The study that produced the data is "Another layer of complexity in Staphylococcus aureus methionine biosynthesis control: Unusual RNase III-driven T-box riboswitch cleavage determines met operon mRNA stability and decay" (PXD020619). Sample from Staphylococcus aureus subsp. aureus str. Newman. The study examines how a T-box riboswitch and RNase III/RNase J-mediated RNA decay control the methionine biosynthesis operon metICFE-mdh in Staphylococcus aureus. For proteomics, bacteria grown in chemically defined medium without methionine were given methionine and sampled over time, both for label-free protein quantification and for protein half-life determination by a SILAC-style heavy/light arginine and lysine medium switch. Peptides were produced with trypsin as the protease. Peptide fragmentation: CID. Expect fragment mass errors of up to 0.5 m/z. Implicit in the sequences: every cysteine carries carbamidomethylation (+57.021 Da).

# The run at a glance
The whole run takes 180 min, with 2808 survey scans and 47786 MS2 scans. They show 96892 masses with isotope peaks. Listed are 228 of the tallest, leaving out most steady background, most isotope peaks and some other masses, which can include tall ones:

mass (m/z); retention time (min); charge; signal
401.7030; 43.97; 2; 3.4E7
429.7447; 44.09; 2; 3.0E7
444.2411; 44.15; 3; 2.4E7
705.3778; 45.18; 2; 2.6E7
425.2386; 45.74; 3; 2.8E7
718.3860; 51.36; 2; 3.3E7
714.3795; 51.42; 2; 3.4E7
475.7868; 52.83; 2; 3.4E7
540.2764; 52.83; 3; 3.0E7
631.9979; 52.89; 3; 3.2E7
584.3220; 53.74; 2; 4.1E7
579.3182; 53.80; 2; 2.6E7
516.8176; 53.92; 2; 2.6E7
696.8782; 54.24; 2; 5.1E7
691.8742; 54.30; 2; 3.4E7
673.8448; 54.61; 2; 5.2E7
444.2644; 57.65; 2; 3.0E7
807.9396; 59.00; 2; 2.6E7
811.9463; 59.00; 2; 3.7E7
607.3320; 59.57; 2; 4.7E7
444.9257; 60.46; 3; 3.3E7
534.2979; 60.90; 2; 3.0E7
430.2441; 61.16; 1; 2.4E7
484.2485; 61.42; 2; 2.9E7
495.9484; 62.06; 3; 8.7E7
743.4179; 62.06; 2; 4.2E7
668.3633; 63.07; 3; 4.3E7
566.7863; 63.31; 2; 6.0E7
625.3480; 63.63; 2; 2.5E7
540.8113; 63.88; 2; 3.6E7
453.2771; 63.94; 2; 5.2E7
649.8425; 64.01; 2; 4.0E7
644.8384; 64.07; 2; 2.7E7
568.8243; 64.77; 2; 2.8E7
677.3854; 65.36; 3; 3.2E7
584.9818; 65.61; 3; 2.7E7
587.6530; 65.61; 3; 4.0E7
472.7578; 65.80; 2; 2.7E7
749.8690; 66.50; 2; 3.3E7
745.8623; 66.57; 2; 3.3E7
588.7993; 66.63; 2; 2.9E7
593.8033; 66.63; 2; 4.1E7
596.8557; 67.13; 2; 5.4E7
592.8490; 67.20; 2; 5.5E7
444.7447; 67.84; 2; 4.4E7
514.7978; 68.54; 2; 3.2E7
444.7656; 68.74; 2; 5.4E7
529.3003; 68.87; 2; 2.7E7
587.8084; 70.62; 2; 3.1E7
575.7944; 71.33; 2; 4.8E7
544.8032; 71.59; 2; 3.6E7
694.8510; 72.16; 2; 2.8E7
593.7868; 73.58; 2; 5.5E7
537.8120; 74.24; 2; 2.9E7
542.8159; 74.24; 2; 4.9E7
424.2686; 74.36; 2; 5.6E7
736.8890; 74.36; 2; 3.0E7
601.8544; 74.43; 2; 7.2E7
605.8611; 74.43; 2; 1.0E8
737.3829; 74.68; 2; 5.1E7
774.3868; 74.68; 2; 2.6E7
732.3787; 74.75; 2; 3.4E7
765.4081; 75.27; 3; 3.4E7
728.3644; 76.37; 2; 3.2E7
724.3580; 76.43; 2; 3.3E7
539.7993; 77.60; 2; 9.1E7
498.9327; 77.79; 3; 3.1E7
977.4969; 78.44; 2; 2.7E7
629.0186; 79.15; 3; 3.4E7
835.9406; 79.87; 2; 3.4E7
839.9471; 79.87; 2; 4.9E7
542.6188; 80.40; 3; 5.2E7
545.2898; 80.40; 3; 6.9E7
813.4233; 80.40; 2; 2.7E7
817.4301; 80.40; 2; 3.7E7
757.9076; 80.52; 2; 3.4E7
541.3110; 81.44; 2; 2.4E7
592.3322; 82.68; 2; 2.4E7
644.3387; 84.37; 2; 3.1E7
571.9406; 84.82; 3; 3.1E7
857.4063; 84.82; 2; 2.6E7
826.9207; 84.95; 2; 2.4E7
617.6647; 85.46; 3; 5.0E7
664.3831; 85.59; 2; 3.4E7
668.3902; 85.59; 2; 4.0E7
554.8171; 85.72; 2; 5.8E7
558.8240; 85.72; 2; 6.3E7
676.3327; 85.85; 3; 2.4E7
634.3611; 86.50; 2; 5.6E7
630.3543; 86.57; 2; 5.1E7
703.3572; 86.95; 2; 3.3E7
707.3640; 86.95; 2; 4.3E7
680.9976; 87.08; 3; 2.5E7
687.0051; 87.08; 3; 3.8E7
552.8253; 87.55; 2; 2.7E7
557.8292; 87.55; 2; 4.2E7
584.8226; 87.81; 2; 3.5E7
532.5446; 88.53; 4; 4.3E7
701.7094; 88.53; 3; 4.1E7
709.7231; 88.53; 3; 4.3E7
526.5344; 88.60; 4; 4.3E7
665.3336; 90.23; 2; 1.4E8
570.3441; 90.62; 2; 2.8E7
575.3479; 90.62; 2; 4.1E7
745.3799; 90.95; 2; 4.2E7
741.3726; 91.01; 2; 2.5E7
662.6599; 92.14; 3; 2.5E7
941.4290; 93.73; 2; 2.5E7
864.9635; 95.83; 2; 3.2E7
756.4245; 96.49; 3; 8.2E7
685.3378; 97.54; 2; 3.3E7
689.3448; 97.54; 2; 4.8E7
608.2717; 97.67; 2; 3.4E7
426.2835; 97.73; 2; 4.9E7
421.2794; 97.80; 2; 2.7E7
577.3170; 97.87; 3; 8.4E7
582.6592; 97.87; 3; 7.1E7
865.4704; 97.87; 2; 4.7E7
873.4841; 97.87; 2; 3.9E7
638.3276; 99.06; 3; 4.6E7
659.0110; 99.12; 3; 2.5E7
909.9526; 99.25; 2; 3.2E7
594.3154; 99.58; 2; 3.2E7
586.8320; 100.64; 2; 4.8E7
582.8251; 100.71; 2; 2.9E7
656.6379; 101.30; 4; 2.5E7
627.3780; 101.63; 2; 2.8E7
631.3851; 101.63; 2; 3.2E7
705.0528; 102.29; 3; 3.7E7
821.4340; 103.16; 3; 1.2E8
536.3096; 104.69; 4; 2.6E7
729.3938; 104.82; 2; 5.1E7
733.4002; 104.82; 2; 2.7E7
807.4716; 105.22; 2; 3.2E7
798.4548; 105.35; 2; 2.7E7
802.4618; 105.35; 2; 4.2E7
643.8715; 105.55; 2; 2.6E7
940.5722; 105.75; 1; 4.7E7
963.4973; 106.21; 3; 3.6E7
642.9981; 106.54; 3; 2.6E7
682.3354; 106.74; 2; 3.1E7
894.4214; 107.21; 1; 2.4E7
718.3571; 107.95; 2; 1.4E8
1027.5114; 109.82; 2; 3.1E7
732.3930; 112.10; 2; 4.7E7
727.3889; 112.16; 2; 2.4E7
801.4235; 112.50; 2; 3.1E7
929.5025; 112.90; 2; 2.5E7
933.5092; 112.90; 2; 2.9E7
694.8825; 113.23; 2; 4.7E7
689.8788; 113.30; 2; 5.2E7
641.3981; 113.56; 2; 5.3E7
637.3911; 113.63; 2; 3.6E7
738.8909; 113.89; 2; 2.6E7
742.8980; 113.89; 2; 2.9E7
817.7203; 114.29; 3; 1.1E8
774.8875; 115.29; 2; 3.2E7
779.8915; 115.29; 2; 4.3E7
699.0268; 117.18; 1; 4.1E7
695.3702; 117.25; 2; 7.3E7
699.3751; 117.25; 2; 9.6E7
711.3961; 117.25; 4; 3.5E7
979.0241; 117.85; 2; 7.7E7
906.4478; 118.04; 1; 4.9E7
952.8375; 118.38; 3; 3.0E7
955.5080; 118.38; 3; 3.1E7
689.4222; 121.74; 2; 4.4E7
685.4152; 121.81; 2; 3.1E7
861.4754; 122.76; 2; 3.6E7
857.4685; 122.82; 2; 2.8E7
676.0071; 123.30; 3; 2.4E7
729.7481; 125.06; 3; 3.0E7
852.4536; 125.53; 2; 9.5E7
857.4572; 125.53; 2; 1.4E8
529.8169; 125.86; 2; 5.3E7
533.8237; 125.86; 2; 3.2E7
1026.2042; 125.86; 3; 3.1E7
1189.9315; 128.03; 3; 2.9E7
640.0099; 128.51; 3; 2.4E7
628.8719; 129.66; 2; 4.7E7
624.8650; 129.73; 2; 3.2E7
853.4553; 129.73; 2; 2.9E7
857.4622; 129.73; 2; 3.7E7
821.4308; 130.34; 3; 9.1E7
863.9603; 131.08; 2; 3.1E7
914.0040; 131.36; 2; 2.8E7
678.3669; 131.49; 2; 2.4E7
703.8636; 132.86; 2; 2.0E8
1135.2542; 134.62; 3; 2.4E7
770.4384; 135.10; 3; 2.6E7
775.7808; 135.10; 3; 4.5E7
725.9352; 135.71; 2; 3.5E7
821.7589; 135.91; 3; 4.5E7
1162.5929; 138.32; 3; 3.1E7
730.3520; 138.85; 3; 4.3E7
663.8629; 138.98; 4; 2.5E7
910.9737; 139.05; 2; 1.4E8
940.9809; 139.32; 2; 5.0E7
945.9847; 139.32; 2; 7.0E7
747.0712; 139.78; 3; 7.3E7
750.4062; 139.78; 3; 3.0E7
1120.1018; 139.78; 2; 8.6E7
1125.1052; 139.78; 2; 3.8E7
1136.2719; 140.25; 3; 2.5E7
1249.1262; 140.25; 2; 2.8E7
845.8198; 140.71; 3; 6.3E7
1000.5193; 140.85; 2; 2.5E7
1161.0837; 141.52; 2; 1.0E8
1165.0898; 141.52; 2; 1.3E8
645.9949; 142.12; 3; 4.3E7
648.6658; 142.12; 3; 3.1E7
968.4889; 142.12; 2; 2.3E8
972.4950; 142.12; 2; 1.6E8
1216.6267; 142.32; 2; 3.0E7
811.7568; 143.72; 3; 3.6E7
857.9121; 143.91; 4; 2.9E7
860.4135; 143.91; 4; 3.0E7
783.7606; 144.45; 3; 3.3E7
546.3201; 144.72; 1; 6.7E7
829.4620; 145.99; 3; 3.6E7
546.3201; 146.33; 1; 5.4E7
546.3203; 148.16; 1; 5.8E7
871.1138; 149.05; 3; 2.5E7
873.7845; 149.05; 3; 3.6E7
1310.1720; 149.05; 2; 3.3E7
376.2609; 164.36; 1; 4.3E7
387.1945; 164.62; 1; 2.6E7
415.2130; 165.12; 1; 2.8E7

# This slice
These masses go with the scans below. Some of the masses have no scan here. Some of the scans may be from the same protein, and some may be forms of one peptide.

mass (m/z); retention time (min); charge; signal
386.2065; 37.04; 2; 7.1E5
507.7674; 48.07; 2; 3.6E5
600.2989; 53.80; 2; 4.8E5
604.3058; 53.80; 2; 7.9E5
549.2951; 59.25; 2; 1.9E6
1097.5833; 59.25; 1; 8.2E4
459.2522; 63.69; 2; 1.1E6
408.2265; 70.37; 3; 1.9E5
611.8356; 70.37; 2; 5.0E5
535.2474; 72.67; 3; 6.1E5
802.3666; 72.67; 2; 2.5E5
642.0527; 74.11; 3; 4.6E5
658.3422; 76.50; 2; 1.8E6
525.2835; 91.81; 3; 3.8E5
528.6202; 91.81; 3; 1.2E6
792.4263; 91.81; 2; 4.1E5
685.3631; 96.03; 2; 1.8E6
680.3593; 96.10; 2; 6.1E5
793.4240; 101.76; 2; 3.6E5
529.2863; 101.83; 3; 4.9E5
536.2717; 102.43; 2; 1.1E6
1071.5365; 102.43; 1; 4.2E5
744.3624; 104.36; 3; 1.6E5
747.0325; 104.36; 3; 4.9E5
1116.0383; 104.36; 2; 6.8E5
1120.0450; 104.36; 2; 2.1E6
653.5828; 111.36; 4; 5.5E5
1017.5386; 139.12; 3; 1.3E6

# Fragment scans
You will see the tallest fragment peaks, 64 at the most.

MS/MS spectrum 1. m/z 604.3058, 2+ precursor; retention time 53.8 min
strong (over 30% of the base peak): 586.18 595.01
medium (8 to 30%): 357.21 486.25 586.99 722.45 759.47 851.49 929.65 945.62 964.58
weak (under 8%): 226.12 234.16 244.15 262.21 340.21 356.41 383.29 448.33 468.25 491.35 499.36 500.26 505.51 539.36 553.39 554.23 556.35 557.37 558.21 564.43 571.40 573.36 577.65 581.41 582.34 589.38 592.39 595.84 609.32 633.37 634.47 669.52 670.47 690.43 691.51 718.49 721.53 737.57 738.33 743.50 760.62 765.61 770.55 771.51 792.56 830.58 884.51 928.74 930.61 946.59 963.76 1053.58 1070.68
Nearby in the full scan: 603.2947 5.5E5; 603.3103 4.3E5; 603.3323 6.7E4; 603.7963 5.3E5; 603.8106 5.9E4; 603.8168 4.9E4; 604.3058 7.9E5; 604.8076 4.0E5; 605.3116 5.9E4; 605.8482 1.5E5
Proposed sequence: NELELPENNK(+8)
Confidence in the match: 99%
Source protein: Uncharacterized protein SAV1352 (SAV1352, Q99UC6)
Peak labels: 226.12 is b2-H2O, 244.15 is b2, 340.21 is b3-NH3, 357.21 is b3, 383.29 is y3, 468.25 is b4-H2O, 486.25 is b4, 571.40 is a5, 581.41 is b5-H2O, 592.39 is y5-NH3, 595.01 is precursor-H2O²⁺, 609.32 is y5, 722.45 is y6, 851.49 is y7, 964.58 is y8, 1053.58 is b9

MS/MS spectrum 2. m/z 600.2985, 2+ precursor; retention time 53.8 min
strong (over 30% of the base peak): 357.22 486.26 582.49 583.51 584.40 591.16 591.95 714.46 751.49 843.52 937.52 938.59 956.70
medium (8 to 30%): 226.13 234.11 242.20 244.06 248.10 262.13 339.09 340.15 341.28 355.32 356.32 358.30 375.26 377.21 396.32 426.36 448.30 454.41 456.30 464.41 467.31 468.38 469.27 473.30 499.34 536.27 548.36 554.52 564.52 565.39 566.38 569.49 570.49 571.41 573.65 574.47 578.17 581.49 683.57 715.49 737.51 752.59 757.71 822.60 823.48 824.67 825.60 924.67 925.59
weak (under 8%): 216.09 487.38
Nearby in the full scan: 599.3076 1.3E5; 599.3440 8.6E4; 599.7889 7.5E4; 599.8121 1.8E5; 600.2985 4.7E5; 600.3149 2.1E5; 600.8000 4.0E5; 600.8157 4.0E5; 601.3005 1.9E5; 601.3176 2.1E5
Relative to scan 1, this peptide measures about 8.01 Da lighter. Recurring here: that scan's b2, b3 and b4. Moved by the same mass: that scan's y3 to 375.26, y6 to 714.46, y7 to 843.52, y8 to 956.70.
Proposed sequence: NELELPENNK
Confidence in the match: 90%
Source protein: Uncharacterized protein SAV1352 (SAV1352, Q99UC6)
Peak labels: 216.09 is a2, 226.13 is b2-H2O, 244.06 is b2, 357.22 is b3, 358.30 is b3 isotope, 375.26 is y3, 469.27 is b4-NH3, 486.26 is b4, 487.38 is b4 isotope, 591.16 is precursor-H2O²⁺, 714.46 is y6, 715.49 is y6 isotope, 843.52 is y7, 956.70 is y8

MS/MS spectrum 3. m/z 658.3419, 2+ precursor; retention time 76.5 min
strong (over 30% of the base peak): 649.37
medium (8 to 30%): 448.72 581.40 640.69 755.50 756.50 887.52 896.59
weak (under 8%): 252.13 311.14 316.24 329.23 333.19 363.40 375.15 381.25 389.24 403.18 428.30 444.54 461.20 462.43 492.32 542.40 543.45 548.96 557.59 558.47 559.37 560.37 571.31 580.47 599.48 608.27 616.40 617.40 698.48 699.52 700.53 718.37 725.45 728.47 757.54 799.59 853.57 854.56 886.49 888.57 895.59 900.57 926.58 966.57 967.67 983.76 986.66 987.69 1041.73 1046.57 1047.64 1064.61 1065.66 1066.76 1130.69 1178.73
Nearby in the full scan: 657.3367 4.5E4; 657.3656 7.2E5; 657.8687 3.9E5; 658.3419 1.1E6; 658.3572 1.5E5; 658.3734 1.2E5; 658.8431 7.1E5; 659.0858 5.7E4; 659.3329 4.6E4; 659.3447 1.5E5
Proposed sequence: QGFSPAFTVEPK(+8)
Confidence in the match: 99%
Source protein: Uncharacterized protein SAV1352 (SAV1352, Q99UC6)
Peak labels: 252.13 is y2, 333.19 is b3, 363.40 is y3-H2O, 381.25 is y3, 403.18 is b4-NH3, 448.72 is y8²⁺, 560.37 is a6, 571.31 is b6-NH3, 581.40 is y5, 649.37 is precursor-H2O²⁺, 718.37 is b7-NH3, 728.47 is y6, 799.59 is y7, 896.59 is y8, 966.57 is y9-NH3, 967.67 is y9-NH3 isotope, 983.76 is y9, 1046.57 is b10-H2O, 1064.61 is b10, 1130.69 is y10

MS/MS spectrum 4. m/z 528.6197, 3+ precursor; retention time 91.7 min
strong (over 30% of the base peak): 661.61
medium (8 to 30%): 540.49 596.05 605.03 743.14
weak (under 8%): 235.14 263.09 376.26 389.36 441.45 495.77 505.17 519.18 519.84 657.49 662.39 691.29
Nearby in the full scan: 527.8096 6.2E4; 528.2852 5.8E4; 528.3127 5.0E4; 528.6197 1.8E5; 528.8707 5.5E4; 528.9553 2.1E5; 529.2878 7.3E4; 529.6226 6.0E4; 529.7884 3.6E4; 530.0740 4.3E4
Proposed sequence: VYIEPLTHDFIAR(+10)
Confidence in the match: 90%
Source protein: Carbamoyl phosphate synthase large chain (carB, A6QGA4)
Peak labels: 235.14 is a2, 263.09 is b2, 540.49 is y9²⁺, 596.05 is y10-H2O²⁺, 605.03 is y10²⁺, 661.61 is y11²⁺, 743.14 is y12²⁺

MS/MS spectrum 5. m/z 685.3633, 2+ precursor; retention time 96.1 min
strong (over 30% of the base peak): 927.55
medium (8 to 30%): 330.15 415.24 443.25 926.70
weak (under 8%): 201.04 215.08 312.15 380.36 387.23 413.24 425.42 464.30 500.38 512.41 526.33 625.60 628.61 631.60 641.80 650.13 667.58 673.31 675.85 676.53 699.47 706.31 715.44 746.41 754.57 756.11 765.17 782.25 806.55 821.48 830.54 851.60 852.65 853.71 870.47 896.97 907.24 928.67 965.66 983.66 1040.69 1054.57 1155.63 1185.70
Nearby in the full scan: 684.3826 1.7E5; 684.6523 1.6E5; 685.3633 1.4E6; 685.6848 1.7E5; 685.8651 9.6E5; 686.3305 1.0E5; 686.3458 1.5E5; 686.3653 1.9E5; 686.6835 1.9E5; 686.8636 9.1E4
Proposed sequence: ITDIPMAQLAMR(+10)
Confidence in the match: 99%
Source protein: Carbamoyl phosphate synthase large chain (carB, A6QGA4)
Peak labels: 312.15 is b3-H2O, 330.15 is b3, 415.24 is a4, 443.25 is b4, 464.30 is y8²⁺, 500.38 is y4, 628.61 is y5, 676.53 is precursor-H2O²⁺, 699.47 is y6, 830.54 is y7, 927.55 is y8, 928.67 is y8 isotope, 1155.63 is y10, 1185.70 is b11

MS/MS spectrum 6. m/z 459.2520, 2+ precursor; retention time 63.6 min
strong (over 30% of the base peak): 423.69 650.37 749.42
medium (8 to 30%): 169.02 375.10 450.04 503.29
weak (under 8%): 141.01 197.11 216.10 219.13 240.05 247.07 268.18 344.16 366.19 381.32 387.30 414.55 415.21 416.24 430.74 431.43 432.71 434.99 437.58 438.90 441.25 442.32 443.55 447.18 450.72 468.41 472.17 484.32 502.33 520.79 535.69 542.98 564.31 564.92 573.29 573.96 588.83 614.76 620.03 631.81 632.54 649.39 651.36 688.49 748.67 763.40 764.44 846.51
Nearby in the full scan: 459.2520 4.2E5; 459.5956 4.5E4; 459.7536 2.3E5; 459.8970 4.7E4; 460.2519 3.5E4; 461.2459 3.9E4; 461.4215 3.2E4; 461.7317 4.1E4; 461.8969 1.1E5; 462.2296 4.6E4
Proposed sequence: APVFSFNK(+8)
Confidence in the match: 99%
Source protein: Carbamoyl phosphate synthase large chain (carB, A6QGA4)
Peak labels: 169.02 is b2, 268.18 is b3, 375.10 is y6²⁺, 387.30 is a4, 415.21 is b4, 416.24 is y3, 423.69 is y7²⁺, 450.04 is precursor-H2O²⁺, 502.33 is b5, 503.29 is y4, 649.39 is b6, 650.37 is y5, 651.36 is y5 isotope, 749.42 is y6, 763.40 is b7, 846.51 is y7

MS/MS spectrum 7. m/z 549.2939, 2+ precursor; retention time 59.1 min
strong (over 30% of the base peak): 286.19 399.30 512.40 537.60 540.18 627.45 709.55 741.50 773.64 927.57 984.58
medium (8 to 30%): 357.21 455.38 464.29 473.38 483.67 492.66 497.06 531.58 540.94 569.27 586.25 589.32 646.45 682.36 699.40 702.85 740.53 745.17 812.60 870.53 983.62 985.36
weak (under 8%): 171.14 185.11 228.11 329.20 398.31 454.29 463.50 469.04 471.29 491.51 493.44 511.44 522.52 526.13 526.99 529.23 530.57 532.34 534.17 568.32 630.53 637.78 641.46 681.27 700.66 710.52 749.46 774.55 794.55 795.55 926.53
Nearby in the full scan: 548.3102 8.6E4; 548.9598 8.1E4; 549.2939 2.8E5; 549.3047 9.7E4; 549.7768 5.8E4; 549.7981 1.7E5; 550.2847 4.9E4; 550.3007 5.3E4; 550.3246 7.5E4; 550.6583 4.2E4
Proposed sequence: IGGENDLLTR(+10)
Confidence in the match: 99%
Source protein: Carbamoyl phosphate synthase large chain (carB, A6QGA4)
Peak labels: 171.14 is b2, 185.11 is y1, 228.11 is b3, 286.19 is y2, 329.20 is a4, 357.21 is b4, 399.30 is y3, 454.29 is b5-NH3, 455.38 is y8-H2O²⁺, 464.29 is y8²⁺, 471.29 is b5, 512.40 is y4, 540.18 is precursor-H2O²⁺, 568.32 is b6-H2O, 569.27 is b6-NH3, 586.25 is b6, 627.45 is y5, 682.36 is b7-NH3, 699.40 is b7, 741.50 is y6, 794.55 is b8-H2O, 795.55 is b8-NH3, 812.60 is b8, 870.53 is y7, 927.57 is y8, 984.58 is y9

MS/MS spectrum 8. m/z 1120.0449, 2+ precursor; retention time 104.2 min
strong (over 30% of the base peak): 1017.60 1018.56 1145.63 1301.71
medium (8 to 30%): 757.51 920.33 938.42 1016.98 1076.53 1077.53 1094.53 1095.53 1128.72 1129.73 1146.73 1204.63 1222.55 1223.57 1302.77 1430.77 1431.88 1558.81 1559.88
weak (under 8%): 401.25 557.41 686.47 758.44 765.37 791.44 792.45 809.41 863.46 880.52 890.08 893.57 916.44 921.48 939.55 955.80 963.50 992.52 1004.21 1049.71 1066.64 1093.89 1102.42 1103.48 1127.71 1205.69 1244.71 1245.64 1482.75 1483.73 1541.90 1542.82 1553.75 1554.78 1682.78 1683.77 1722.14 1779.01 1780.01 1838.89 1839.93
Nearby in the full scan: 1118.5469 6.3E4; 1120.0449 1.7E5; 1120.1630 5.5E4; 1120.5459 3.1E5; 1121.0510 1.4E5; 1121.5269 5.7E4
Proposed sequence: LTDMGYQEGVQPYAEGVFVK(+8)
Confidence in the match: 99%
Source protein: Carbamoyl phosphate synthase large chain (carB, A6QGA4)
Peak labels: 401.25 is y3, 557.41 is y5, 686.47 is y6, 757.51 is y7, 758.44 is y7 isotope, 791.44 is b7-H2O, 809.41 is b7, 890.08 is y16²⁺, 920.33 is b8-H2O, 938.42 is b8, 939.55 is b8 isotope, 1017.60 is y9, 1018.56 is y9 isotope, 1076.53 is b10-H2O, 1094.53 is b10, 1095.53 is b10 isotope, 1127.71 is y10-H2O, 1145.63 is y10, 1146.73 is y10 isotope, 1204.63 is b11-H2O, 1205.69 is b11-H2O isotope, 1222.55 is b11, 1223.57 is b11 isotope, 1244.71 is y11, 1245.64 is y11 isotope, 1301.71 is y12, 1302.77 is y12 isotope, 1430.77 is y13, 1431.88 is y13 isotope, 1482.75 is b13, 1483.73 is b13 isotope, 1553.75 is b14, 1554.78 is b14 isotope, 1558.81 is y14, 1559.88 is y14 isotope, 1682.78 is b15, 1683.77 is b15 isotope, 1779.01 is y16, 1780.01 is y16 isotope, 1838.89 is b17, 1839.93 is b17 isotope

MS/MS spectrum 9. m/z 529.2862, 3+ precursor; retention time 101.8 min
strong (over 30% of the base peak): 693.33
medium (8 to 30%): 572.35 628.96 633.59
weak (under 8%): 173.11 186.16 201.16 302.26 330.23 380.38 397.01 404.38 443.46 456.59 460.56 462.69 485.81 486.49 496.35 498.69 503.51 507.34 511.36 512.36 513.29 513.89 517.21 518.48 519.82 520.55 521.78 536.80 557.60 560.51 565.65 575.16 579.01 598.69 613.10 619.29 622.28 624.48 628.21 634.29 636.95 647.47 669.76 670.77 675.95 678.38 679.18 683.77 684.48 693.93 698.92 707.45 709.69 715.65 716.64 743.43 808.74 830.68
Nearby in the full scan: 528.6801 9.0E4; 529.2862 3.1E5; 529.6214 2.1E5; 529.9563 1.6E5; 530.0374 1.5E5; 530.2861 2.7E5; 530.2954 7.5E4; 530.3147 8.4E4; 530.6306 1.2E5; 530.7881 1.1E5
Proposed sequence: SLELGDYFK(+8)EQLK(+8)
Confidence in the match: 99%
Source protein: Ornithine aminotransferase 2 (rocD2, P60297)
Peak labels: 173.11 is a2, 201.16 is b2, 486.49 is y7²⁺, 572.35 is y9²⁺, 628.96 is y10²⁺, 693.33 is y11²⁺

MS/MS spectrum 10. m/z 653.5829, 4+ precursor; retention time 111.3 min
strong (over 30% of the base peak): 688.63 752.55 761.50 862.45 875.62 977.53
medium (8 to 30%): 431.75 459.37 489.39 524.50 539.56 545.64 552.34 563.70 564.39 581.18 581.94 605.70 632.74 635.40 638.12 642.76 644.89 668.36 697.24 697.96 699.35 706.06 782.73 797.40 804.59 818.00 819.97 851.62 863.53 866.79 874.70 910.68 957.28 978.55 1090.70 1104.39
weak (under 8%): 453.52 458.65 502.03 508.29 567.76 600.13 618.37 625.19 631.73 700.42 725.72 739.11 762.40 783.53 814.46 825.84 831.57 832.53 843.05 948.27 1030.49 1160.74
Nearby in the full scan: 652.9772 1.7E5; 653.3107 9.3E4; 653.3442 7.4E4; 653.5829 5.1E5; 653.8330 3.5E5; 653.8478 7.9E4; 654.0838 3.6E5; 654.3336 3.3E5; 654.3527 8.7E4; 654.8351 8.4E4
Proposed sequence: R(+10)GTTLEEIHNMTQIDYFFLHK(+8)
Confidence in the match: 99%
Source protein: Carbamoyl phosphate synthase large chain (carB, A6QGA4)
Peak labels: 431.75 is y6²⁺ or b11³⁺, 489.39 is y7²⁺, 524.50 is b9²⁺, 552.34 is y4, 581.18 is b10²⁺, 668.36 is b6, 688.63 is b12-H2O²⁺, 697.24 is b12²⁺, 699.35 is y5, 700.42 is y5 isotope, 752.55 is b13-H2O²⁺, 761.50 is b13²⁺, 797.40 is b7, 818.00 is b14²⁺, 851.62 is y13²⁺, 862.45 is y6, 863.53 is y6 isotope, 875.62 is b15²⁺, 957.28 is b16²⁺, 977.53 is y7, 978.55 is y7 isotope, 1090.70 is y8, 1160.74 is b19²⁺

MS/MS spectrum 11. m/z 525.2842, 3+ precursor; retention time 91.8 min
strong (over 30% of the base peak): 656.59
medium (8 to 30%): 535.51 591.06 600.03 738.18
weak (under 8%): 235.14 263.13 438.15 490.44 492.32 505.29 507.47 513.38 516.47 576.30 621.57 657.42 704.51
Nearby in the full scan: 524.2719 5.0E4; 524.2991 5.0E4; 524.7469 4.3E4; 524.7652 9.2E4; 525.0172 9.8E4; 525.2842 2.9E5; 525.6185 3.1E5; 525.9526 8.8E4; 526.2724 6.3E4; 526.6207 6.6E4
Compared with scan 4, the neutral mass is about 10.01 Da lighter. Recurring here: that scan's b2. Shifted by that mass, divided by the ion's charge: scan 4's y9²⁺ to 535.51, y10²⁺ to 600.03, y11²⁺ to 656.59, y12²⁺ to 738.18.
Proposed sequence: VYIEPLTHDFIAR
Confidence in the match: 90%
Source protein: Carbamoyl phosphate synthase large chain (carB, A6QGA4)
Peak labels: 235.14 is a2, 263.13 is b2, 535.51 is y9²⁺, 591.06 is y10-H2O²⁺, 600.03 is y10²⁺, 656.59 is y11²⁺, 738.18 is y12²⁺

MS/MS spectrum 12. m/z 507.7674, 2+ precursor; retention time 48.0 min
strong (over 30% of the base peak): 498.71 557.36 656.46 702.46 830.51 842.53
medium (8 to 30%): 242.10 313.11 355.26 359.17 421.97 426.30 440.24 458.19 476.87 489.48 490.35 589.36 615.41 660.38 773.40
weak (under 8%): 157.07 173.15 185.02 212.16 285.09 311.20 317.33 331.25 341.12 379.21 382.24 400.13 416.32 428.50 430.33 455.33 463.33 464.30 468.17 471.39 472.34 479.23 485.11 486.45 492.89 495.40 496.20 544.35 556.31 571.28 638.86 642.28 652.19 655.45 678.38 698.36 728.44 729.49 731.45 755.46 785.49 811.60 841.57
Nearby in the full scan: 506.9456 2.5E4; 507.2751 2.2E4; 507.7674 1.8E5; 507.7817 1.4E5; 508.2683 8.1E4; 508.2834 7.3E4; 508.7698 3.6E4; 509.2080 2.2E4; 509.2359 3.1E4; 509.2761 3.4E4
Proposed sequence: ATGEVMAIGR(+10)
Confidence in the match: 99%
Source protein: Carbamoyl phosphate synthase large chain (carB, A6QGA4)
Peak labels: 173.15 is b2, 212.16 is b3-H2O, 242.10 is y2, 331.25 is a4, 341.12 is b4-H2O, 355.26 is y3, 359.17 is b4, 421.97 is y8²⁺, 426.30 is y4, 440.24 is b5-H2O, 458.19 is b5, 472.34 is y9²⁺, 498.71 is precursor-H2O²⁺, 557.36 is y5, 571.28 is b6-H2O, 589.36 is b6, 642.28 is b7-H2O, 656.46 is y6, 660.38 is b7, 755.46 is b8-H2O, 773.40 is b8, 785.49 is y7, 830.51 is b9, 842.53 is y8

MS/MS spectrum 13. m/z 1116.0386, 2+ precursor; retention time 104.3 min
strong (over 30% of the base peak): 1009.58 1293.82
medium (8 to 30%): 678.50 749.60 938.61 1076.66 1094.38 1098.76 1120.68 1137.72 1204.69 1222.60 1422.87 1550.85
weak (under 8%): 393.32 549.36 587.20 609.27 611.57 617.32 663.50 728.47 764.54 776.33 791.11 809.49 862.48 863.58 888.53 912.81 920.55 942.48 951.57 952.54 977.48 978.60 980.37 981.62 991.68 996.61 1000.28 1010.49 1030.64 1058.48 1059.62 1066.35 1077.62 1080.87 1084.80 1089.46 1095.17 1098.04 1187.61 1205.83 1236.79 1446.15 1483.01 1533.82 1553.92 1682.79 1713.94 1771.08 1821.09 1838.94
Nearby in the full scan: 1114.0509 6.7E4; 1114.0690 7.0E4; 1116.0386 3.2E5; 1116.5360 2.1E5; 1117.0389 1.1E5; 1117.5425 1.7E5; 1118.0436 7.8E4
Against scan 8, the neutral mass is about 8.01 Da lighter. The peaks in common include that scan's b7, b8, b11, b14, b15 and b17. Moved by the same mass: that scan's y3 to 393.32, y5 to 549.36, y6 to 678.50, y7 to 749.60, y9 to 1009.58.
Proposed sequence: LTDMGYQEGVQPYAEGVFVK
Confidence in the match: 99%
Source protein: Carbamoyl phosphate synthase large chain (carB, A6QGA4)
Peak labels: 393.32 is y3, 549.36 is y5, 663.50 is b6-H2O, 678.50 is y6, 749.60 is y7, 809.49 is b7, 920.55 is b8-H2O, 938.61 is b8, 951.57 is y17²⁺, 977.48 is b9-H2O, 978.60 is b9-NH3, 991.68 is y9-H2O, 1009.58 is y9, 1010.49 is y9 isotope, 1076.66 is b10-H2O, 1120.68 is y10-NH3, 1137.72 is y10, 1204.69 is b11-H2O, 1205.83 is b11-H2O isotope, 1222.60 is b11, 1236.79 is y11, 1293.82 is y12, 1422.87 is y13, 1533.82 is y14-NH3, 1550.85 is y14, 1553.92 is b14, 1682.79 is b15, 1713.94 is y15, 1771.08 is y16, 1838.94 is b17

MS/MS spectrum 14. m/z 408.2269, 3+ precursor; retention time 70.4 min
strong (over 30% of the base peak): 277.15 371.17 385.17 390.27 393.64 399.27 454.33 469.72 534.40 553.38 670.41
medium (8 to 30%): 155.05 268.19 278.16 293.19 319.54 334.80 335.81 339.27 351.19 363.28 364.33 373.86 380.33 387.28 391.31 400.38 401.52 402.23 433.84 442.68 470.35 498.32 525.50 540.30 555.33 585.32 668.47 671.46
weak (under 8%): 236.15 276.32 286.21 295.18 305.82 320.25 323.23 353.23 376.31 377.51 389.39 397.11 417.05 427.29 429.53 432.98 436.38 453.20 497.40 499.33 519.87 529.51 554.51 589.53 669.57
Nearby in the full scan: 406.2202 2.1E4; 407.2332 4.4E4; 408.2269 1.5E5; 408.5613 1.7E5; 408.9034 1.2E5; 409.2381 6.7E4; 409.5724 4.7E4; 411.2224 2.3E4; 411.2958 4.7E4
Proposed sequence: K(+8)VDFGDVDALK(+8)
Confidence in the match: 99%
Source protein: Ornithine aminotransferase 2 (rocD2, P60297)
Peak labels: 155.05 is y1, 236.15 is b2, 268.19 is y2, 277.15 is y5²⁺, 323.23 is a3, 334.80 is y6²⁺, 339.27 is y3, 351.19 is b3, 363.28 is y7²⁺, 385.17 is b7²⁺, 402.23 is precursor-H2O³⁺, 433.84 is b8-H2O²⁺, 436.38 is y4-H2O, 442.68 is b8²⁺, 454.33 is y4, 470.35 is a4, 498.32 is b4, 499.33 is b4 isotope, 553.38 is y5, 554.51 is y5 isotope, 555.33 is b5, 668.47 is y6, 669.57 is y6 isotope, 670.41 is b6, 671.46 is b6 isotope

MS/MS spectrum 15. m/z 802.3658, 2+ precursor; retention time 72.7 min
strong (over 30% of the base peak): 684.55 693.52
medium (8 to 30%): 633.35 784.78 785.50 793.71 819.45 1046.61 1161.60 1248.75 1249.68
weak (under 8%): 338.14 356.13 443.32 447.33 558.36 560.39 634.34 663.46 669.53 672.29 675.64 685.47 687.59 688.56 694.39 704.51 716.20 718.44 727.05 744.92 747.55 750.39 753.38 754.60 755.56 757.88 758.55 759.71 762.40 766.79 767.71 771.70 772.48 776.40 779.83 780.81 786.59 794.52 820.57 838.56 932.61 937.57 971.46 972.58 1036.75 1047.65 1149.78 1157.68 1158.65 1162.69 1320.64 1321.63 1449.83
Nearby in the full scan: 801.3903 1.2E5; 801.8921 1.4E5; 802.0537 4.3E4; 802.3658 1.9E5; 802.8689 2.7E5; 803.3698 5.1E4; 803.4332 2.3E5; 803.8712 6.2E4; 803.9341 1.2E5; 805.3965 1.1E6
Proposed sequence: AFHSDNLGEWYEK(+8)
Confidence in the match: 99%
Source protein: Ornithine aminotransferase 2 (rocD2, P60297)
Peak labels: 338.14 is b3-H2O, 356.13 is b3, 443.32 is b4, 447.33 is y3, 558.36 is b5, 633.35 is y4, 634.34 is y4 isotope, 672.29 is b6, 684.55 is y11-H2O²⁺, 693.52 is y11²⁺, 762.40 is y5, 785.50 is b7, 786.59 is b7 isotope, 793.71 is precursor-H2O²⁺, 819.45 is y6, 820.57 is y6 isotope, 932.61 is y7, 971.46 is b9, 972.58 is b9 isotope, 1046.61 is y8, 1047.65 is y8 isotope, 1157.68 is b10, 1158.65 is b10 isotope, 1161.60 is y9, 1162.69 is y9 isotope, 1248.75 is y10, 1249.68 is y10 isotope, 1320.64 is b11

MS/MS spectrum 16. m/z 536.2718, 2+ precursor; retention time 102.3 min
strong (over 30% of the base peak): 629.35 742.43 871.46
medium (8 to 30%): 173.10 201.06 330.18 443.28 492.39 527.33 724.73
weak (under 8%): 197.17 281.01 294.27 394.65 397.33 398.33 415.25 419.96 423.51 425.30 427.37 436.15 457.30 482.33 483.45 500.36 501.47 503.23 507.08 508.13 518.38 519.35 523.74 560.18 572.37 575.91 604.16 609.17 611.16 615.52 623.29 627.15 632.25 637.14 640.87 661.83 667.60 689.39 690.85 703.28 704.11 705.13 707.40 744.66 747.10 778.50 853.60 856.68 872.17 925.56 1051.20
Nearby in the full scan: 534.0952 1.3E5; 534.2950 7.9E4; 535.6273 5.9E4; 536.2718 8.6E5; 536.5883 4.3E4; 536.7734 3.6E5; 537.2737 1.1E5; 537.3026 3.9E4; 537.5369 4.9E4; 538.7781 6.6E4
Proposed sequence: SLELGDYFK
Confidence in the match: 99%
Source protein: Ornithine aminotransferase 2 (rocD2, P60297)
Peak labels: 173.10 is a2, 201.06 is b2, 294.27 is y2, 330.18 is b3, 415.25 is a4, 425.30 is b4-H2O, 443.28 is b4, 457.30 is y3, 500.36 is b5, 527.33 is precursor-H2O²⁺, 572.37 is y4, 629.35 is y5, 742.43 is y6, 853.60 is y7-H2O, 871.46 is y7, 925.56 is b8

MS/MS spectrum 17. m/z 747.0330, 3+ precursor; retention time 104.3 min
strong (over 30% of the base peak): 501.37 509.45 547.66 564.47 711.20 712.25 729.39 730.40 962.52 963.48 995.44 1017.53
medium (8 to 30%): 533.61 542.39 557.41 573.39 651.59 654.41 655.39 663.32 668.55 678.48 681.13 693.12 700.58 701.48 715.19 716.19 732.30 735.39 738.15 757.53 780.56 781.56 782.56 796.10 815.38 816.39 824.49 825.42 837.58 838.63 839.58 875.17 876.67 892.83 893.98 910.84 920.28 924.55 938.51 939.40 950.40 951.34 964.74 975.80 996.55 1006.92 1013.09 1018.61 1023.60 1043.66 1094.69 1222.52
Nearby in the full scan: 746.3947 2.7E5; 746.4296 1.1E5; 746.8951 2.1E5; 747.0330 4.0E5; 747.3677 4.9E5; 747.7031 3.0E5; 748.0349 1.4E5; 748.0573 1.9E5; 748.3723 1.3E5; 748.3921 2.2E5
Same neutral mass as scan 8, at another charge and at about the same time. Shared peaks include that scan's b11, y5, y7 and y9.
Proposed sequence: LTDMGYQEGVQPYAEGVFVK(+8)
Confidence in the match: 99%
Source protein: Carbamoyl phosphate synthase large chain (carB, A6QGA4)
Peak labels: 509.45 is y9²⁺, 547.66 is b10²⁺, 557.41 is y5, 573.39 is y10²⁺, 757.53 is y7, 995.44 is b9, 996.55 is b9 isotope, 1013.09 is y18²⁺, 1017.53 is y9, 1018.61 is y9 isotope, 1222.52 is b11

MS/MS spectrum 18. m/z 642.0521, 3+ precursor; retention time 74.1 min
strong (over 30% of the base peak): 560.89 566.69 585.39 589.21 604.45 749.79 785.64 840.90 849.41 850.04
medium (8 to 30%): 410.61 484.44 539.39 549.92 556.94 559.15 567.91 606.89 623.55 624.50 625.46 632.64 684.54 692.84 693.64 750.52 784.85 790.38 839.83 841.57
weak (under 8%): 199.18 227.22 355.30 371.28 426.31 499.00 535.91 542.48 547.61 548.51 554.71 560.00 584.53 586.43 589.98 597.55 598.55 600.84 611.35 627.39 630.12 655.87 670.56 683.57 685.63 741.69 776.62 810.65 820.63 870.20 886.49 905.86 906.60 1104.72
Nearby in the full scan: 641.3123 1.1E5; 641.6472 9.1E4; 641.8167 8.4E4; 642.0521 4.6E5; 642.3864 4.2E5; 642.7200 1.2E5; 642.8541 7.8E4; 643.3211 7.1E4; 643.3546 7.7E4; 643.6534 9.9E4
Proposed sequence: IIQALK(+8)DQADK(+8)VTLVSR(+10)
Confidence in the match: 99%
Source protein: Ornithine aminotransferase 2 (rocD2, P60297)
Peak labels: 199.18 is a2, 227.22 is b2, 355.30 is b3, 371.28 is y3, 426.31 is b4, 484.44 is y4, 539.39 is b5, 559.15 is y10-H2O²⁺, 566.69 is y15³⁺, 585.39 is y5, 586.43 is y5 isotope, 604.45 is y16³⁺, 670.56 is b12²⁺, 684.54 is y6, 685.63 is y6 isotope, 693.64 is y12²⁺, 749.79 is y13²⁺, 785.64 is y14²⁺, 790.38 is b7, 820.63 is y7, 849.41 is y15²⁺, 1104.72 is b10

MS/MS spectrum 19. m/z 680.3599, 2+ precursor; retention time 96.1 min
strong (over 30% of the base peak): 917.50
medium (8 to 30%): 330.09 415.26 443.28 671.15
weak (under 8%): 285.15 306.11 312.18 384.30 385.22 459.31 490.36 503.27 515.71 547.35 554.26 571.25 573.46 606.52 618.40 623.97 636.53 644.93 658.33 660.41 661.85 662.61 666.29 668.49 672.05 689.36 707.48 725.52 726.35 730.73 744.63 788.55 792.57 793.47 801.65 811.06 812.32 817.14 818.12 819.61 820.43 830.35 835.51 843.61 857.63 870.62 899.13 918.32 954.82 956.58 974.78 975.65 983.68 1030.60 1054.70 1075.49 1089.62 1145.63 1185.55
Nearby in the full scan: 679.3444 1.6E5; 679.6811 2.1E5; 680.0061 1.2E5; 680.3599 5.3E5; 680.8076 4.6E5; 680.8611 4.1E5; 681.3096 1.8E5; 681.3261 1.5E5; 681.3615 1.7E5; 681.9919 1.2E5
Against scan 5, the neutral mass is about 10.01 Da lighter. Recurring here: that scan's b3 and b4. Moved by the same mass, divided by the ion's charge: scan 5's y5 to 618.40, y6 to 689.36, y7 to 820.43, y8 to 917.50, y8²⁺ to 459.31.
Proposed sequence: ITDIPMAQLAMR
Confidence in the match: 99%
Source protein: Carbamoyl phosphate synthase large chain (carB, A6QGA4)
Peak labels: 312.18 is b3-H2O, 330.09 is b3, 415.26 is a4, 443.28 is b4, 459.31 is y8²⁺, 618.40 is y5, 671.15 is precursor-H2O²⁺, 689.36 is y6, 820.43 is y7, 917.50 is y8, 918.32 is y8 isotope, 1030.60 is y9, 1145.63 is y10

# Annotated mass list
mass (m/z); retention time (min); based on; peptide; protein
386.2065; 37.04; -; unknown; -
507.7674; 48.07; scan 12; ATGEVMAIGR(+10); carB
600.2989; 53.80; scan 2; NELELPENNK; SAV1352
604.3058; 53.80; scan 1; NELELPENNK(+8); SAV1352
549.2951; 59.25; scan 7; IGGENDLLTR(+10); carB
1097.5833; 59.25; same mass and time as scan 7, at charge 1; IGGENDLLTR(+10); carB
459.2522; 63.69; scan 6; APVFSFNK(+8); carB
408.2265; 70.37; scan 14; K(+8)VDFGDVDALK(+8); rocD2
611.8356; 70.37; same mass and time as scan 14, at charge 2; K(+8)VDFGDVDALK(+8); rocD2
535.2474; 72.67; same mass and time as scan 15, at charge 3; AFHSDNLGEWYEK(+8); rocD2
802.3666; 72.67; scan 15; AFHSDNLGEWYEK(+8); rocD2
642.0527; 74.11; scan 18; IIQALK(+8)DQADK(+8)VTLVSR(+10); rocD2
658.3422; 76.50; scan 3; QGFSPAFTVEPK(+8); SAV1352
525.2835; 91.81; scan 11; VYIEPLTHDFIAR; carB
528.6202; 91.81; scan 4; VYIEPLTHDFIAR(+10); carB
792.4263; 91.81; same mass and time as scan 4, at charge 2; VYIEPLTHDFIAR(+10); carB
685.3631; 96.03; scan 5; ITDIPMAQLAMR(+10); carB
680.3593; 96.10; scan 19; ITDIPMAQLAMR; carB
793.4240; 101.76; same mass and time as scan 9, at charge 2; SLELGDYFK(+8)EQLK(+8); rocD2
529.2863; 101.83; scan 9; SLELGDYFK(+8)EQLK(+8); rocD2
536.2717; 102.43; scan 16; SLELGDYFK; rocD2
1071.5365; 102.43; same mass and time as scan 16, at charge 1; SLELGDYFK; rocD2
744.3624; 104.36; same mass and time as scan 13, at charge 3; LTDMGYQEGVQPYAEGVFVK; carB
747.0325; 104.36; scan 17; LTDMGYQEGVQPYAEGVFVK(+8); carB
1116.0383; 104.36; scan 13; LTDMGYQEGVQPYAEGVFVK; carB
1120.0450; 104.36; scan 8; LTDMGYQEGVQPYAEGVFVK(+8); carB
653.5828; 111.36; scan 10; R(+10)GTTLEEIHNMTQIDYFFLHK(+8); carB
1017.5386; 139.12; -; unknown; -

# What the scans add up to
- Scans 1, 2 and 3: 2 peptides of Uncharacterized protein SAV1352 (SAV1352, Q99UC6). These scans cover residues 15-24 and 40-51 of its 98 residues.
- Scans 4, 5, 6, 7, 8, 10, 11, 12, 13, 17 and 19: 7 peptides of Carbamoyl phosphate synthase large chain (carB, A6QGA4). These scans cover residues 64-76, 378-387, 441-461, 847-858, 865-892 and 987-996 of its 1057 residues.
- Scans 9, 14, 15, 16 and 18: 5 peptides of Ornithine aminotransferase 2 (rocD2, P60297). These scans cover residues 61-90, 170-180 and 312-324 of its 396 residues.